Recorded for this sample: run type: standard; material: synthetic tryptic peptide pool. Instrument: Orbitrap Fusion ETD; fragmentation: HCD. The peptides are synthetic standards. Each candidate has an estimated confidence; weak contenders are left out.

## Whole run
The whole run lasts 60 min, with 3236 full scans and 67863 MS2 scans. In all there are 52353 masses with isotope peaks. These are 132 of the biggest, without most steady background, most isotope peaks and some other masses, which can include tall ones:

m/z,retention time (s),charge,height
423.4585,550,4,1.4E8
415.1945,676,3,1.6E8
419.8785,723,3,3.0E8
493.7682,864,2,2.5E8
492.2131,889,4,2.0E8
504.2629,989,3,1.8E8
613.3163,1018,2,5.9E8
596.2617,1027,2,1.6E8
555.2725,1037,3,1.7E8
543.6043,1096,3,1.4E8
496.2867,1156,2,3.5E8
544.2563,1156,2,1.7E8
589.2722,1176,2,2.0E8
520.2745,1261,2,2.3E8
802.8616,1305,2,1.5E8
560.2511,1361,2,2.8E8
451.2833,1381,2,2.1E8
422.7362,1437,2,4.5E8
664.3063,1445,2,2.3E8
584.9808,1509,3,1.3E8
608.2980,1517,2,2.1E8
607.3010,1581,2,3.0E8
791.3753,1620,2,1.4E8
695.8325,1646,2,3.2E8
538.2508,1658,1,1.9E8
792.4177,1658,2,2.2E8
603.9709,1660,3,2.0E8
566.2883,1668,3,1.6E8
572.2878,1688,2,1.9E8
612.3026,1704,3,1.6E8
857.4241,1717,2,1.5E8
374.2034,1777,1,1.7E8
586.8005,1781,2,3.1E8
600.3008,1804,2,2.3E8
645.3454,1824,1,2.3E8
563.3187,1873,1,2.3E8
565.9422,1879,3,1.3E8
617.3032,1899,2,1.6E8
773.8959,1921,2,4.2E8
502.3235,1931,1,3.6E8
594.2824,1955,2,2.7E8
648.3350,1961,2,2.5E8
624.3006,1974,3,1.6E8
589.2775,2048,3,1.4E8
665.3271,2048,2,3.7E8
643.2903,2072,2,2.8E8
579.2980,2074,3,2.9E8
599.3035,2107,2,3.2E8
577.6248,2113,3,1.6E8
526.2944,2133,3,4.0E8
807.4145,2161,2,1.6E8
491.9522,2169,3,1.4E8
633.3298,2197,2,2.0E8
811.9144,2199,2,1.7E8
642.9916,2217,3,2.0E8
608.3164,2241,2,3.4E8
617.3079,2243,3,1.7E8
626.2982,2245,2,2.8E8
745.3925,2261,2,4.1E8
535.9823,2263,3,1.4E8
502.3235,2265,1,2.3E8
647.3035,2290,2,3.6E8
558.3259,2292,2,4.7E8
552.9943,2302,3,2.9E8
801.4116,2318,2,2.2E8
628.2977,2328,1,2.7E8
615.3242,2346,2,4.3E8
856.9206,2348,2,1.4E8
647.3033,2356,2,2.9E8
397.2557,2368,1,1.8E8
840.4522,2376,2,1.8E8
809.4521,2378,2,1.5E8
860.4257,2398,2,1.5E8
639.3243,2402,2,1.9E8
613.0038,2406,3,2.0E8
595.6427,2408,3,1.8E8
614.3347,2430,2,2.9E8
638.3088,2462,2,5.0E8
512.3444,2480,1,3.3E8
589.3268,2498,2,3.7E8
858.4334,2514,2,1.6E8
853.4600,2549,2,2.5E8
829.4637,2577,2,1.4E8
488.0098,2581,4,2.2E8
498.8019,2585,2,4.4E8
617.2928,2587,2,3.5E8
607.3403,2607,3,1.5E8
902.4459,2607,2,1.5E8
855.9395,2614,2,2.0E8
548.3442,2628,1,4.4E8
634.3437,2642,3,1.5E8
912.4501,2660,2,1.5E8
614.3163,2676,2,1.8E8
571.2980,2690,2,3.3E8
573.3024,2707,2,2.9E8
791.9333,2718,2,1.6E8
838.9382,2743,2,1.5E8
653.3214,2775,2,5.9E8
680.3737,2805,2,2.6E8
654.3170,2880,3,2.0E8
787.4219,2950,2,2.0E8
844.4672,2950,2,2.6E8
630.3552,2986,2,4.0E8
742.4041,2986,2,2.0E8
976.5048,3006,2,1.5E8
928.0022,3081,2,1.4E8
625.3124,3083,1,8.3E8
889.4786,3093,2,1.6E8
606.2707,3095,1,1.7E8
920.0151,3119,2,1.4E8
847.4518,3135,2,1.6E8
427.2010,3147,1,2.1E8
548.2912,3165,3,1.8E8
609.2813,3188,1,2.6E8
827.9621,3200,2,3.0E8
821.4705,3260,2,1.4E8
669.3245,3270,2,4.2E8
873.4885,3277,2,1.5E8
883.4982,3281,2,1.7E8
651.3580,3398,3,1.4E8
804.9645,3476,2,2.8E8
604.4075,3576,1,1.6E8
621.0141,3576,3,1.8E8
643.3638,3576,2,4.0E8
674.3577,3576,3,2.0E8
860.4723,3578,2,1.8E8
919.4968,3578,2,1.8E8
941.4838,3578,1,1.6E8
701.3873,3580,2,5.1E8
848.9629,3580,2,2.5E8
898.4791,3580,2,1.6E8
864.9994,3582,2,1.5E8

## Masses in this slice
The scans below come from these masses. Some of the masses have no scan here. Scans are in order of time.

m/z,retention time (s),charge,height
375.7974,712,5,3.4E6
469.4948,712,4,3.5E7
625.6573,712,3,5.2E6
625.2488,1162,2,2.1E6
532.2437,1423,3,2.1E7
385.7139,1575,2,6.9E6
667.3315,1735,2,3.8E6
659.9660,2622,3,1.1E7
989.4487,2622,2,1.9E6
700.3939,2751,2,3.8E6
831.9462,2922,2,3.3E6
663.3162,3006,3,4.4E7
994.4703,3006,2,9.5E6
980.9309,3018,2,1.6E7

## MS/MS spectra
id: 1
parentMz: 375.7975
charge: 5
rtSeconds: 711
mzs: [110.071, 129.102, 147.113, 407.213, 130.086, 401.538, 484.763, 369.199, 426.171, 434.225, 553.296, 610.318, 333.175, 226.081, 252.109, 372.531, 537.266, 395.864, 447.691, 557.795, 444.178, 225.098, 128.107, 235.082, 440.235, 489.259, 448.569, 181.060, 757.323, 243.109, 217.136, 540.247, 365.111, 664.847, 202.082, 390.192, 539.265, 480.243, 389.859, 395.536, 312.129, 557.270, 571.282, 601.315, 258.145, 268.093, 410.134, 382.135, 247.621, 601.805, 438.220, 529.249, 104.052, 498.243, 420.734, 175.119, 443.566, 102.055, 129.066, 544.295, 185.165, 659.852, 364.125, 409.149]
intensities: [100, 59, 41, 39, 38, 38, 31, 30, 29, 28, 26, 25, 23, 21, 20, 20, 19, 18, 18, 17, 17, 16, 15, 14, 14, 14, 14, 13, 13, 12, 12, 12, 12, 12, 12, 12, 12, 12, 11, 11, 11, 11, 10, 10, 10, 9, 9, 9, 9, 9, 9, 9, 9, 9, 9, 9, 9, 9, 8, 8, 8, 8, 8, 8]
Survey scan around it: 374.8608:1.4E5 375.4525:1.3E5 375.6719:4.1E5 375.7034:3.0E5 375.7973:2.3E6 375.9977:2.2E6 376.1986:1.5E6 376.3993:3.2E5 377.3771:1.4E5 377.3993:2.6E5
Leading candidate: QNSNLVNHQRIHTGEK
Posterior probability: 0.99
Annotation:
immonium H	110.07
y1-H2O	129.10
y1	147.11
y10^3+	407.21
y1-NH3	130.09
y8^2+	484.76
y9^3+	369.20
b4-H2O	426.17
y4	434.23
y9^2+	553.30
y10^2+	610.32
y3	333.18
b2-NH3	226.08
NH internal	252.11
b4	444.18
b2-H2O	225.10
y11^3+	440.24
b2	243.11
b5-NH3	540.25
NS internal	202.08
b5-H2O	539.27
b3-H2O	312.13
b5	557.27
y5	571.28
y10-H2O^2+	601.32
y2-H2O	258.15
y10-NH3^2+	601.81
y7^2+	420.73
immonium E	102.06
y9-H2O^2+	544.30
y11^2+	659.85

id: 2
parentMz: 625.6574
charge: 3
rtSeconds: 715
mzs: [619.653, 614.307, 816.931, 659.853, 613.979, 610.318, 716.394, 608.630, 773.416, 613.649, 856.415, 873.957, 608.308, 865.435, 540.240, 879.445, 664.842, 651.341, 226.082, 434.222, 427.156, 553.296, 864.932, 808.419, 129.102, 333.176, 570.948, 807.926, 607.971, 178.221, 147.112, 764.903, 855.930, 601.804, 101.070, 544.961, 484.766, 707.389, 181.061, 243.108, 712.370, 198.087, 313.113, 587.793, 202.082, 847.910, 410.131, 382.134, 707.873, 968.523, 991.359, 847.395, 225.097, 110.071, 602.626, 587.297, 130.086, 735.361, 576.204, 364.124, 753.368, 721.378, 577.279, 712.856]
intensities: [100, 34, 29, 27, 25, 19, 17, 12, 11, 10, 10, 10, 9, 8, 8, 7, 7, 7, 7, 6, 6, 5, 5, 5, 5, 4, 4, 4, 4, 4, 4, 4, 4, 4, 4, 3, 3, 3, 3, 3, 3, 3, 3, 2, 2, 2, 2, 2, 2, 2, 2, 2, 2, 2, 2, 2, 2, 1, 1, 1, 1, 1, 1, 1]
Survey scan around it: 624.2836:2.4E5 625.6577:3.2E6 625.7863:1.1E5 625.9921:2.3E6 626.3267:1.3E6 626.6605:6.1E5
Same neutral mass as scan 1, in a different charge state and at about the same time. Shared peaks include scan 1's b2, y1, y3, y4, y8^2+, y9^2+, y10^2+ and y11^2+.
Leading candidate: QNSNLVNHQRIHTGEK
Posterior probability: 0.99
Annotation:
parent-H2O^3+	619.65
y14^2+	816.93
y11^2+	659.85
y10^2+	610.32
y12^2+	716.39
y13^2+	773.42
b15-NH3^2+	856.42
y15^2+	873.96
y15-NH3^2+	865.44
b5-NH3	540.24
y11-NH3^2+	651.34
b2-NH3	226.08
y4	434.22
b4-NH3	427.16
y9^2+	553.30
b15^2+	864.93
y14-NH3^2+	808.42
y1-H2O	129.10
y3	333.18
y14-H2O^2+	807.93
y1	147.11
y13-NH3^2+	764.90
b15-H2O^2+	855.93
y10-NH3^2+	601.80
a1	101.07
y14^3+	544.96
y8^2+	484.77
y12-H2O^2+	707.39
b2	243.11
b12-H2O^2+	712.37
b3-NH3	313.11
b10-NH3^2+	587.79
NS internal	202.08
y12-NH3^2+	707.87
y8	968.52
b2-H2O	225.10
immonium H	110.07
b10-H2O^2+	587.30
y1-NH3	130.09
b12^2+	721.38
b12-NH3^2+	712.86

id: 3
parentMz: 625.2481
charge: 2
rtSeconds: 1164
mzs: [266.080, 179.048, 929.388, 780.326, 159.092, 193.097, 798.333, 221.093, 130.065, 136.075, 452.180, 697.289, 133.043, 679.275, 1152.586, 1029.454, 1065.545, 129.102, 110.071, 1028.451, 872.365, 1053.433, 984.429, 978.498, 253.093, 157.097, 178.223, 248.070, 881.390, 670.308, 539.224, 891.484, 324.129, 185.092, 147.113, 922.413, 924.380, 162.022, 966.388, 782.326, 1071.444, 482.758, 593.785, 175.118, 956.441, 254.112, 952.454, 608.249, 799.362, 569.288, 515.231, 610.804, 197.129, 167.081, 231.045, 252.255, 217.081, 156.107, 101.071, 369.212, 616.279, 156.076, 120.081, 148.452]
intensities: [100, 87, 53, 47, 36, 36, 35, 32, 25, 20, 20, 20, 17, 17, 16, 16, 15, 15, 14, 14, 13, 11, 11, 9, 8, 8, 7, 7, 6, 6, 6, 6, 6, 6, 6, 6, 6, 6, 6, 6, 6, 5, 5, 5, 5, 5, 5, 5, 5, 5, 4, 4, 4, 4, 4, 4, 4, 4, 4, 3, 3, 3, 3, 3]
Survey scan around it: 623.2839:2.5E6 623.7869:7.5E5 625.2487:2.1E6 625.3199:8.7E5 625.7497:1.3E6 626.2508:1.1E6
Leading candidate: DHAQSSATWSC(+57.02)
Posterior probability: 0.99
Annotation:
y2	266.08
y1	179.05
b8-H2O	780.33
immonium W	159.09
b8	798.33
b4	452.18
b7	697.29
immonium C(cam)	133.04
b7-H2O	679.28
immonium H	110.07
b10-H2O	1053.43
b9	984.43
b2	253.09
y2-H2O	248.07
b5	539.22
b3	324.13
b9-H2O	966.39
b10	1071.44
b6-H2O	608.25
immonium Q	101.07

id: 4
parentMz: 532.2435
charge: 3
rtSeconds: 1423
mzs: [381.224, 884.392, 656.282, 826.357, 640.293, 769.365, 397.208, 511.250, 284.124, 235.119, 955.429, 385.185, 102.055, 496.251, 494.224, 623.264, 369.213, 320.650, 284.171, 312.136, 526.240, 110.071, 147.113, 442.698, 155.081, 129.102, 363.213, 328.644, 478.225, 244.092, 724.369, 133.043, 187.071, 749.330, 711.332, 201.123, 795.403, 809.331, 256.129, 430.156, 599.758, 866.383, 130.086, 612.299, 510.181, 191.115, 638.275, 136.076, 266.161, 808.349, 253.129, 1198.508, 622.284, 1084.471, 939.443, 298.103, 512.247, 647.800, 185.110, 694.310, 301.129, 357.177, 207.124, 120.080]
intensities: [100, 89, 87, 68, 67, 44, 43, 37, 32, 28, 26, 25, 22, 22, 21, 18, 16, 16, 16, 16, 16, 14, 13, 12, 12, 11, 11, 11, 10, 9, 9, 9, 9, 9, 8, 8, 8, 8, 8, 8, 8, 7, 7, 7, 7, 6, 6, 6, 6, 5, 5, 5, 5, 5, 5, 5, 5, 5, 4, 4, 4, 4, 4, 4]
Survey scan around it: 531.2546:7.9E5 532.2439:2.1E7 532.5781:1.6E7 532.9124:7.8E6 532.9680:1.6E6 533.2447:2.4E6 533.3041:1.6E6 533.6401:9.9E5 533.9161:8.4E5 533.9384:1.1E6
Leading candidate: PGEKGENGDVGPMGPPG
Posterior probability: 0.35
Annotation:
b9	884.39
y14^2+	656.28
y9	826.36
b8	769.37
b3	284.12
b5^2+	235.12
b8^2+	385.19
immonium E	102.06
parent-H2O^3+	526.24
b9^2+	442.70
b2	155.08
EN internal	244.09
GE internal	187.07
y16^2+	749.33
y8	711.33
a3	256.13
b9-H2O	866.38
y7	612.30
y9-H2O	808.35
y14-NH3^2+	647.80
b7-H2O	694.31

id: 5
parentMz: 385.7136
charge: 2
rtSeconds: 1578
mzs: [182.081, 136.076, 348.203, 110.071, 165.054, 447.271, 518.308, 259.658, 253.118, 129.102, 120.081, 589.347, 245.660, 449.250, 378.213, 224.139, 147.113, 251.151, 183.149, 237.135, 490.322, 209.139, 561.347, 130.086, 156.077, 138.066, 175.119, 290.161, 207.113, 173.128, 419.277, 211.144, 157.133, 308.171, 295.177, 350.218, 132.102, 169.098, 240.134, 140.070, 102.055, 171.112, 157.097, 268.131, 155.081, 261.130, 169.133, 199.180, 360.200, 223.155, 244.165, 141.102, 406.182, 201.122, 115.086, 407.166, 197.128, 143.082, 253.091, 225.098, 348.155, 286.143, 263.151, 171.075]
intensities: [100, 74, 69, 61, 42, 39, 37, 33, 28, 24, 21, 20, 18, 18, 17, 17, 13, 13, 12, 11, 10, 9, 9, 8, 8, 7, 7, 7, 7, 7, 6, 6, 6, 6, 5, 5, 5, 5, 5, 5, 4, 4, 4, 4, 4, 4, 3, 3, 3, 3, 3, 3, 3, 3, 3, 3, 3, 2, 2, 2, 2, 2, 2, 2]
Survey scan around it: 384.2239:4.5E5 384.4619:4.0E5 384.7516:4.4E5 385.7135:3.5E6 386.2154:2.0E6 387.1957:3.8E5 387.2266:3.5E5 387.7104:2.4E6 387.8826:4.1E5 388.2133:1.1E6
Leading candidate: HLVPASF
Posterior probability: 0.30
Lower-ranked matches: PLHVAAY, probability 0.25; HVLPASF, probability 0.15
Annotation (first sequence):
immonium H	110.07
b4	447.27
b5	518.31
b5^2+	259.66
y2	253.12
immonium F	120.08
b4^2+	224.14
b2	251.15
a4	419.28
b3	350.22
a2	223.16

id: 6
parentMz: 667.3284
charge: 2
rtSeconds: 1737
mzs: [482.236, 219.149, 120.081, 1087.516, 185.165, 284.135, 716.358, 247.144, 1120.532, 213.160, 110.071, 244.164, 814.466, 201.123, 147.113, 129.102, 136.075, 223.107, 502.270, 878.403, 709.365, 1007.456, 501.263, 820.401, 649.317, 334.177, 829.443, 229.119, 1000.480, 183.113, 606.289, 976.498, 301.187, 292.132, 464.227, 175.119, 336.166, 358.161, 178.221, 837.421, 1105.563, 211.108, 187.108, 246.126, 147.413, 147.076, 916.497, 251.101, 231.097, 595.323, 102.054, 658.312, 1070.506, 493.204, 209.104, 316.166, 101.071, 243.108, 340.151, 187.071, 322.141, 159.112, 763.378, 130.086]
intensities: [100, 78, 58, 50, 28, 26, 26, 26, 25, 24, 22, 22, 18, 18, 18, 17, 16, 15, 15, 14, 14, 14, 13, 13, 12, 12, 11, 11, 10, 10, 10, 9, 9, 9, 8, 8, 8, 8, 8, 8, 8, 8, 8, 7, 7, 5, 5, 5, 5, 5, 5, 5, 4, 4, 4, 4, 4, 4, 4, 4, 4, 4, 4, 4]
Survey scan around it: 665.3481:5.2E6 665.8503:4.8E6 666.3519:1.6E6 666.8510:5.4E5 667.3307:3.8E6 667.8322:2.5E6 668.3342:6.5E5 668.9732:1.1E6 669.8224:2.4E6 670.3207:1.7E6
Leading candidate: FVSYQNIPTHQ
Posterior probability: 0.99
Annotation:
y4	482.24
a2	219.15
immonium F	120.08
y9	1087.52
y2	284.14
b2	247.14
immonium H	110.07
immonium Y	136.08
SY-CO internal	223.11
y6	709.37
y7-NH3	820.40
b3	334.18
y8	1000.48
YQ internal	292.13
y4-H2O	464.23
PTH internal	336.17
y7	837.42
VS internal	187.11
y1	147.08
SY internal	251.10
y5	595.32
SYQN internal	493.20
b3-H2O	316.17
immonium Q	101.07
QN internal	243.11
VS-CO internal	159.11

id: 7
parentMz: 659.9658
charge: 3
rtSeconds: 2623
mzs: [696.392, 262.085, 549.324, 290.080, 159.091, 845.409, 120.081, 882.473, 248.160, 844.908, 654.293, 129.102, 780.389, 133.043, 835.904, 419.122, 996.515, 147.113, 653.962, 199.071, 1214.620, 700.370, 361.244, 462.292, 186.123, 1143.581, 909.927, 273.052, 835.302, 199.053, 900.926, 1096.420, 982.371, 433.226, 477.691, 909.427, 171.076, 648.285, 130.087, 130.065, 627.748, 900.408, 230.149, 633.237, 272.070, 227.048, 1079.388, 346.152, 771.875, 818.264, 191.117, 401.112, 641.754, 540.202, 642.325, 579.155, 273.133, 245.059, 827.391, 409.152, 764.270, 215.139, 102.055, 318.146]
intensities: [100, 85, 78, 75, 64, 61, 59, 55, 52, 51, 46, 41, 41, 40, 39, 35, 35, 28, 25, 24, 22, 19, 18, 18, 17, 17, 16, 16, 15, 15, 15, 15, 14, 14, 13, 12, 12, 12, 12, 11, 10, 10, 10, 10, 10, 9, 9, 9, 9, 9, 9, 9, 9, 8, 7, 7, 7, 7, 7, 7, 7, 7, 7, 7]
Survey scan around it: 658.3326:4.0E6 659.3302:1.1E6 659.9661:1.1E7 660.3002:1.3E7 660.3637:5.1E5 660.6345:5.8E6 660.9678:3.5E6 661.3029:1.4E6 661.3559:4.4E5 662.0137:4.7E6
Leading candidate: C(+57.02)EEC(+57.02)GKAFNWFSTLTK
Posterior probability: 0.99
Annotation:
y6	696.39
a2	262.09
y5	549.32
b2	290.08
immonium W	159.09
y14^2+ M+1	845.41
immonium F	120.08
y7	882.47
y2	248.16
y14^2+	844.91
parent-NH3^3+	654.29
y1-H2O	129.10
y13^2+	780.39
a1	133.04
y14-H2O^2+	835.90
b3	419.12
y8	996.52
y1	147.11
parent-H2O^3+	653.96
y10	1214.62
y12^2+	700.37
y3	361.24
y4	462.29
GK internal	186.12
y9	1143.58
y15^2+ M+1	909.93
b7	835.30
b9	1096.42
b8	982.37
y7-NH3^2+	433.23
y15^2+	909.43
y1-NH3	130.09
y2-H2O	230.15
b10-NH3^2+	633.24
b2-H2O	272.07
b9-NH3	1079.39
C(+57.02)GK internal	346.15
y13-NH3^2+	771.88
b3-H2O	401.11
b10^2+	641.75
b9-NH3^2+	540.20
b4	579.16
b7-H2O^2+	409.15
b6	764.27
TL internal	215.14
immonium E	102.06

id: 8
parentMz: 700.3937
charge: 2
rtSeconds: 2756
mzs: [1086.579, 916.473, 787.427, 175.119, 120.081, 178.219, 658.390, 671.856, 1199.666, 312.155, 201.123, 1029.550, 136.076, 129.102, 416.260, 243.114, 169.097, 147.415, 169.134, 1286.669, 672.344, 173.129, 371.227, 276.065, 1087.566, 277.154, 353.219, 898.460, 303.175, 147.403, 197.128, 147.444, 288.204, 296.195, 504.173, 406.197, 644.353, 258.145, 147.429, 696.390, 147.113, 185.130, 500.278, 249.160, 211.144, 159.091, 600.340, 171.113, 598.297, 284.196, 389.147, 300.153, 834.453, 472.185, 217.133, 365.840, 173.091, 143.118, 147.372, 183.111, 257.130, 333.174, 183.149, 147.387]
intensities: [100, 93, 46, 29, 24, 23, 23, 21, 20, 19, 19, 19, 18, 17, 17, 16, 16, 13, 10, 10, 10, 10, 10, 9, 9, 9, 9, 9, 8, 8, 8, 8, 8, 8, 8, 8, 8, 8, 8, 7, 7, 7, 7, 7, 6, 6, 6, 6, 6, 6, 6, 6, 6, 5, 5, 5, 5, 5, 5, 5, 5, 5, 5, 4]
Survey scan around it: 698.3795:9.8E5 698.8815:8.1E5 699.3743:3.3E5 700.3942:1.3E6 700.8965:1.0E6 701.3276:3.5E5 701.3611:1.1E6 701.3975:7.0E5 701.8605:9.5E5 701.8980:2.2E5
Leading candidate: LSLGLEEELLQR
Posterior probability: 0.99
Annotation:
y9	1086.58
y7	916.47
y6	787.43
y1	175.12
y5	658.39
y10	1199.67
b2	201.12
y8	1029.55
y3	416.26
y11	1286.67
a2	173.13
b4	371.23
y9 M+1	1087.57
b4-H2O	353.22
y7-H2O	898.46
y2	303.18
b3-H2O	296.20
SLG internal	258.15
y10^2+	600.34
LG internal	171.11
LGL internal	284.20
GLE internal	300.15
LG-CO internal	143.12
b2-H2O	183.11

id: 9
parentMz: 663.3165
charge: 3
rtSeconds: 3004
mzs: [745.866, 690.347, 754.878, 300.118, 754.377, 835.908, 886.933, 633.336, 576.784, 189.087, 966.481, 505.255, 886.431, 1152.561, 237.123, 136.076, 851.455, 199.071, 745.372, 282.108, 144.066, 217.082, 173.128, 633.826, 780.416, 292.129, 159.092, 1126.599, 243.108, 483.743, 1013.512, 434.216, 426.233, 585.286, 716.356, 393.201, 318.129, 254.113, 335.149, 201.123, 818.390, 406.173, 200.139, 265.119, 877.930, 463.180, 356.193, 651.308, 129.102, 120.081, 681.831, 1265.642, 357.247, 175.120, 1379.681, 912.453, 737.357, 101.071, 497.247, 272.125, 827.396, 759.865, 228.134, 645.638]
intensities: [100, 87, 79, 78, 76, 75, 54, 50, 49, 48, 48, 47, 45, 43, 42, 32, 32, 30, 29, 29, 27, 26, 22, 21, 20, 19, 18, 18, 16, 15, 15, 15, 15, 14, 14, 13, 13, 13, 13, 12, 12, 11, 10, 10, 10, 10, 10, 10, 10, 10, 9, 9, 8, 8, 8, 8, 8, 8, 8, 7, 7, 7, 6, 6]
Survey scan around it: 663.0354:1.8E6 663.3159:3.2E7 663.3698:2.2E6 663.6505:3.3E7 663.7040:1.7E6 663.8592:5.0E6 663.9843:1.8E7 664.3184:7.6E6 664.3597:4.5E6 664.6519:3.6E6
Leading candidate: DTTYQNLWDAFKAVC(+57.02)R
Posterior probability: 0.99
Annotation:
y12-NH3^2+	745.87
y11^2+	690.35
y12^2+ M+1	754.88
b3-H2O	300.12
y12^2+	754.38
y13^2+	835.91
y14^2+ M+1	886.93
y9^2+	576.78
a2	189.09
y8	966.48
y4	505.26
y14^2+	886.43
y9	1152.56
TY-CO internal	237.12
immonium Y	136.08
y7	851.46
b2-H2O	199.07
y12-H2O^2+	745.37
b2	217.08
y6	780.42
YQ internal	292.13
immonium W	159.09
QN internal	243.11
y8^2+	483.74
y3	434.22
y7^2+	426.23
b3	318.13
y2	335.15
YQN internal	406.17
KA internal	200.14
TY internal	265.12
b4-H2O	463.18
QNL internal	356.19
immonium F	120.08
y11-NH3^2+	681.83
y10	1265.64
y1	175.12
y11	1379.68
immonium Q	101.07
b14^2+	827.40
NL internal	228.13

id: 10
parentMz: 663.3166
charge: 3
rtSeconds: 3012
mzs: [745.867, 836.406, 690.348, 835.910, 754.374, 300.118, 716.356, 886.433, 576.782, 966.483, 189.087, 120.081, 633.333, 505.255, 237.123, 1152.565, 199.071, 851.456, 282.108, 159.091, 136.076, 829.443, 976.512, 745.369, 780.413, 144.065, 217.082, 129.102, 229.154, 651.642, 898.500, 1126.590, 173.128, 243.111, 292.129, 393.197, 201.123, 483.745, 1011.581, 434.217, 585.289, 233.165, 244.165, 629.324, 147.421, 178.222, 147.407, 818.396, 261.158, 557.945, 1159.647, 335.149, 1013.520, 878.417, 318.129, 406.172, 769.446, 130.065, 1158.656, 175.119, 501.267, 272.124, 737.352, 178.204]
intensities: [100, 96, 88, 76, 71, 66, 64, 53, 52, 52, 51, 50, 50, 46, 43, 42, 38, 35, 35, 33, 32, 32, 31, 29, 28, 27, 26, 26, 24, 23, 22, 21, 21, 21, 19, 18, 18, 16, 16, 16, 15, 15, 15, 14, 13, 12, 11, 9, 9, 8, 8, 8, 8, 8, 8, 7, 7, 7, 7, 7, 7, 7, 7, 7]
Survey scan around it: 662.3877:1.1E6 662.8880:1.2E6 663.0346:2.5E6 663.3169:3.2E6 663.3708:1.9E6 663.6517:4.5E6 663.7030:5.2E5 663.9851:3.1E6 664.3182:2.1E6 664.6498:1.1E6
The same precursor as scan 9 and at about the same time. Recurring here: that scan's y8, y8^2+, y9, y9^2+, y11^2+, y12^2+, y13^2+ and y14^2+.
Leading candidate: DTTYQNLWDAFKAVC(+57.02)R
Posterior probability: 0.99
Annotation:
y12-NH3^2+	745.87
y13^2+ M+1	836.41
y11^2+	690.35
y13^2+	835.91
y12^2+	754.37
b3-H2O	300.12
y14^2+	886.43
y9^2+	576.78
y8	966.48
a2	189.09
immonium F	120.08
y4	505.26
y9	1152.57
b2-H2O	199.07
y7	851.46
immonium W	159.09
immonium Y	136.08
y12-H2O^2+	745.37
y6	780.41
b2	217.08
QN internal	243.11
YQ internal	292.13
y8^2+	483.75
y3	434.22
y2	335.15
b3	318.13
YQN internal	406.17
y1	175.12
Looks chimeric with: IEKVLEWLFISQEQPK [z=3] - y2 244.17, y4 501.27, y5 629.32, y6 716.36, y7 829.44, b7 898.50, y8 976.51, b8 1011.58, b9 1158.66

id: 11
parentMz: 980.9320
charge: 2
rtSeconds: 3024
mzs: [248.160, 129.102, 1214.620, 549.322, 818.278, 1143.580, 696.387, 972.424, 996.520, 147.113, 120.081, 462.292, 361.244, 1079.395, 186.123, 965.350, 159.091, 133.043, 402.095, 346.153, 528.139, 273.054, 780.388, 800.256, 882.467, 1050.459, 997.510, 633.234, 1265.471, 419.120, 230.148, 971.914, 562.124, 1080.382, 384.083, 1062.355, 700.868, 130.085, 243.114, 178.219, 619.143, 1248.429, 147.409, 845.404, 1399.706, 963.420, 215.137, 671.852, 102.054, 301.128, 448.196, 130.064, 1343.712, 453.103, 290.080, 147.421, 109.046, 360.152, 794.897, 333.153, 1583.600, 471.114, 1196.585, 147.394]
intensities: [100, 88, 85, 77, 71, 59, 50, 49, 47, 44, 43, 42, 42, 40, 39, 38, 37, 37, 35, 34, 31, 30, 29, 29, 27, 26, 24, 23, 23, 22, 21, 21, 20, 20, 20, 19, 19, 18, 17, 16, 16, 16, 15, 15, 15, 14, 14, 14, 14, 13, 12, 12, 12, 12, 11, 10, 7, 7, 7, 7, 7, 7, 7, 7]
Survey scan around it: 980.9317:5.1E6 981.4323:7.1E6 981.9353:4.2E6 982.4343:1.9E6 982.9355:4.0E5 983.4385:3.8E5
Compared with scan 7, this peptide measures about 17.03 Da lighter. Recurring here: that scan's y4, y5, y6, y7, y8, y9, y10 and y13^2+. Moved by the same mass: that scan's b2 to 273.05, b3 to 402.10, b4 to 562.12, b7 to 818.28, b8 to 965.35.
Leading candidate: C(+39.99)EEC(+57.02)GKAFNWFSTLTK
Posterior probability: 0.75
Annotation:
y2	248.16
y1-H2O	129.10
y10	1214.62
y5	549.32
b7	818.28
y9	1143.58
y6	696.39
parent-NH3^2+	972.42
y8	996.52
y1	147.11
immonium F	120.08
y4	462.29
y3	361.24
b9	1079.40
GK internal	186.12
b8	965.35
immonium W	159.09
immonium C(cam)	133.04
b3	402.10
C(+57.02)GK internal	346.15
b2	273.05
y13^2+	780.39
b7-H2O	800.26
y7	882.47
y8 M+1	997.51
b10^2+	633.23
b10	1265.47
EEC(+57.02) internal	419.12
y2-H2O	230.15
parent-H2O^2+	971.91
b4	562.12
b9 M+1	1080.38
b3-H2O	384.08
b9-NH3	1062.36
y1-NH3	130.09
b5	619.14
b10-NH3	1248.43
y12	1399.71
TL internal	215.14
y11^2+	671.85
immonium E	102.05
NW internal	301.13
FNW internal	448.20
EC(+57.02) internal	290.08
AFN internal	333.15
b13-NH3	1583.60
y10-H2O	1196.59

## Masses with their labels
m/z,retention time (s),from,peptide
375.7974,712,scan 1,QNSNLVNHQRIHTGEK
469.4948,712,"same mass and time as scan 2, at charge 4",QNSNLVNHQRIHTGEK
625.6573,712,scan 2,QNSNLVNHQRIHTGEK
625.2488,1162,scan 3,DHAQSSATWSC(+57.02)
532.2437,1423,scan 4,PGEKGENGDVGPMGPPG (only a guess)
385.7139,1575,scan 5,HLVPASF (only a guess)
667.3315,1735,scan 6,FVSYQNIPTHQ
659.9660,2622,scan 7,C(+57.02)EEC(+57.02)GKAFNWFSTLTK
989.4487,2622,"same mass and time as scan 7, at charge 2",C(+57.02)EEC(+57.02)GKAFNWFSTLTK
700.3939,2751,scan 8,LSLGLEEELLQR
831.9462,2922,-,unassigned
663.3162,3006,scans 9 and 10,DTTYQNLWDAFKAVC(+57.02)R
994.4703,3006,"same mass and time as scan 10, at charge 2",DTTYQNLWDAFKAVC(+57.02)R
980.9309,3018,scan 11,C(+39.99)EEC(+57.02)GKAFNWFSTLTK (uncertain)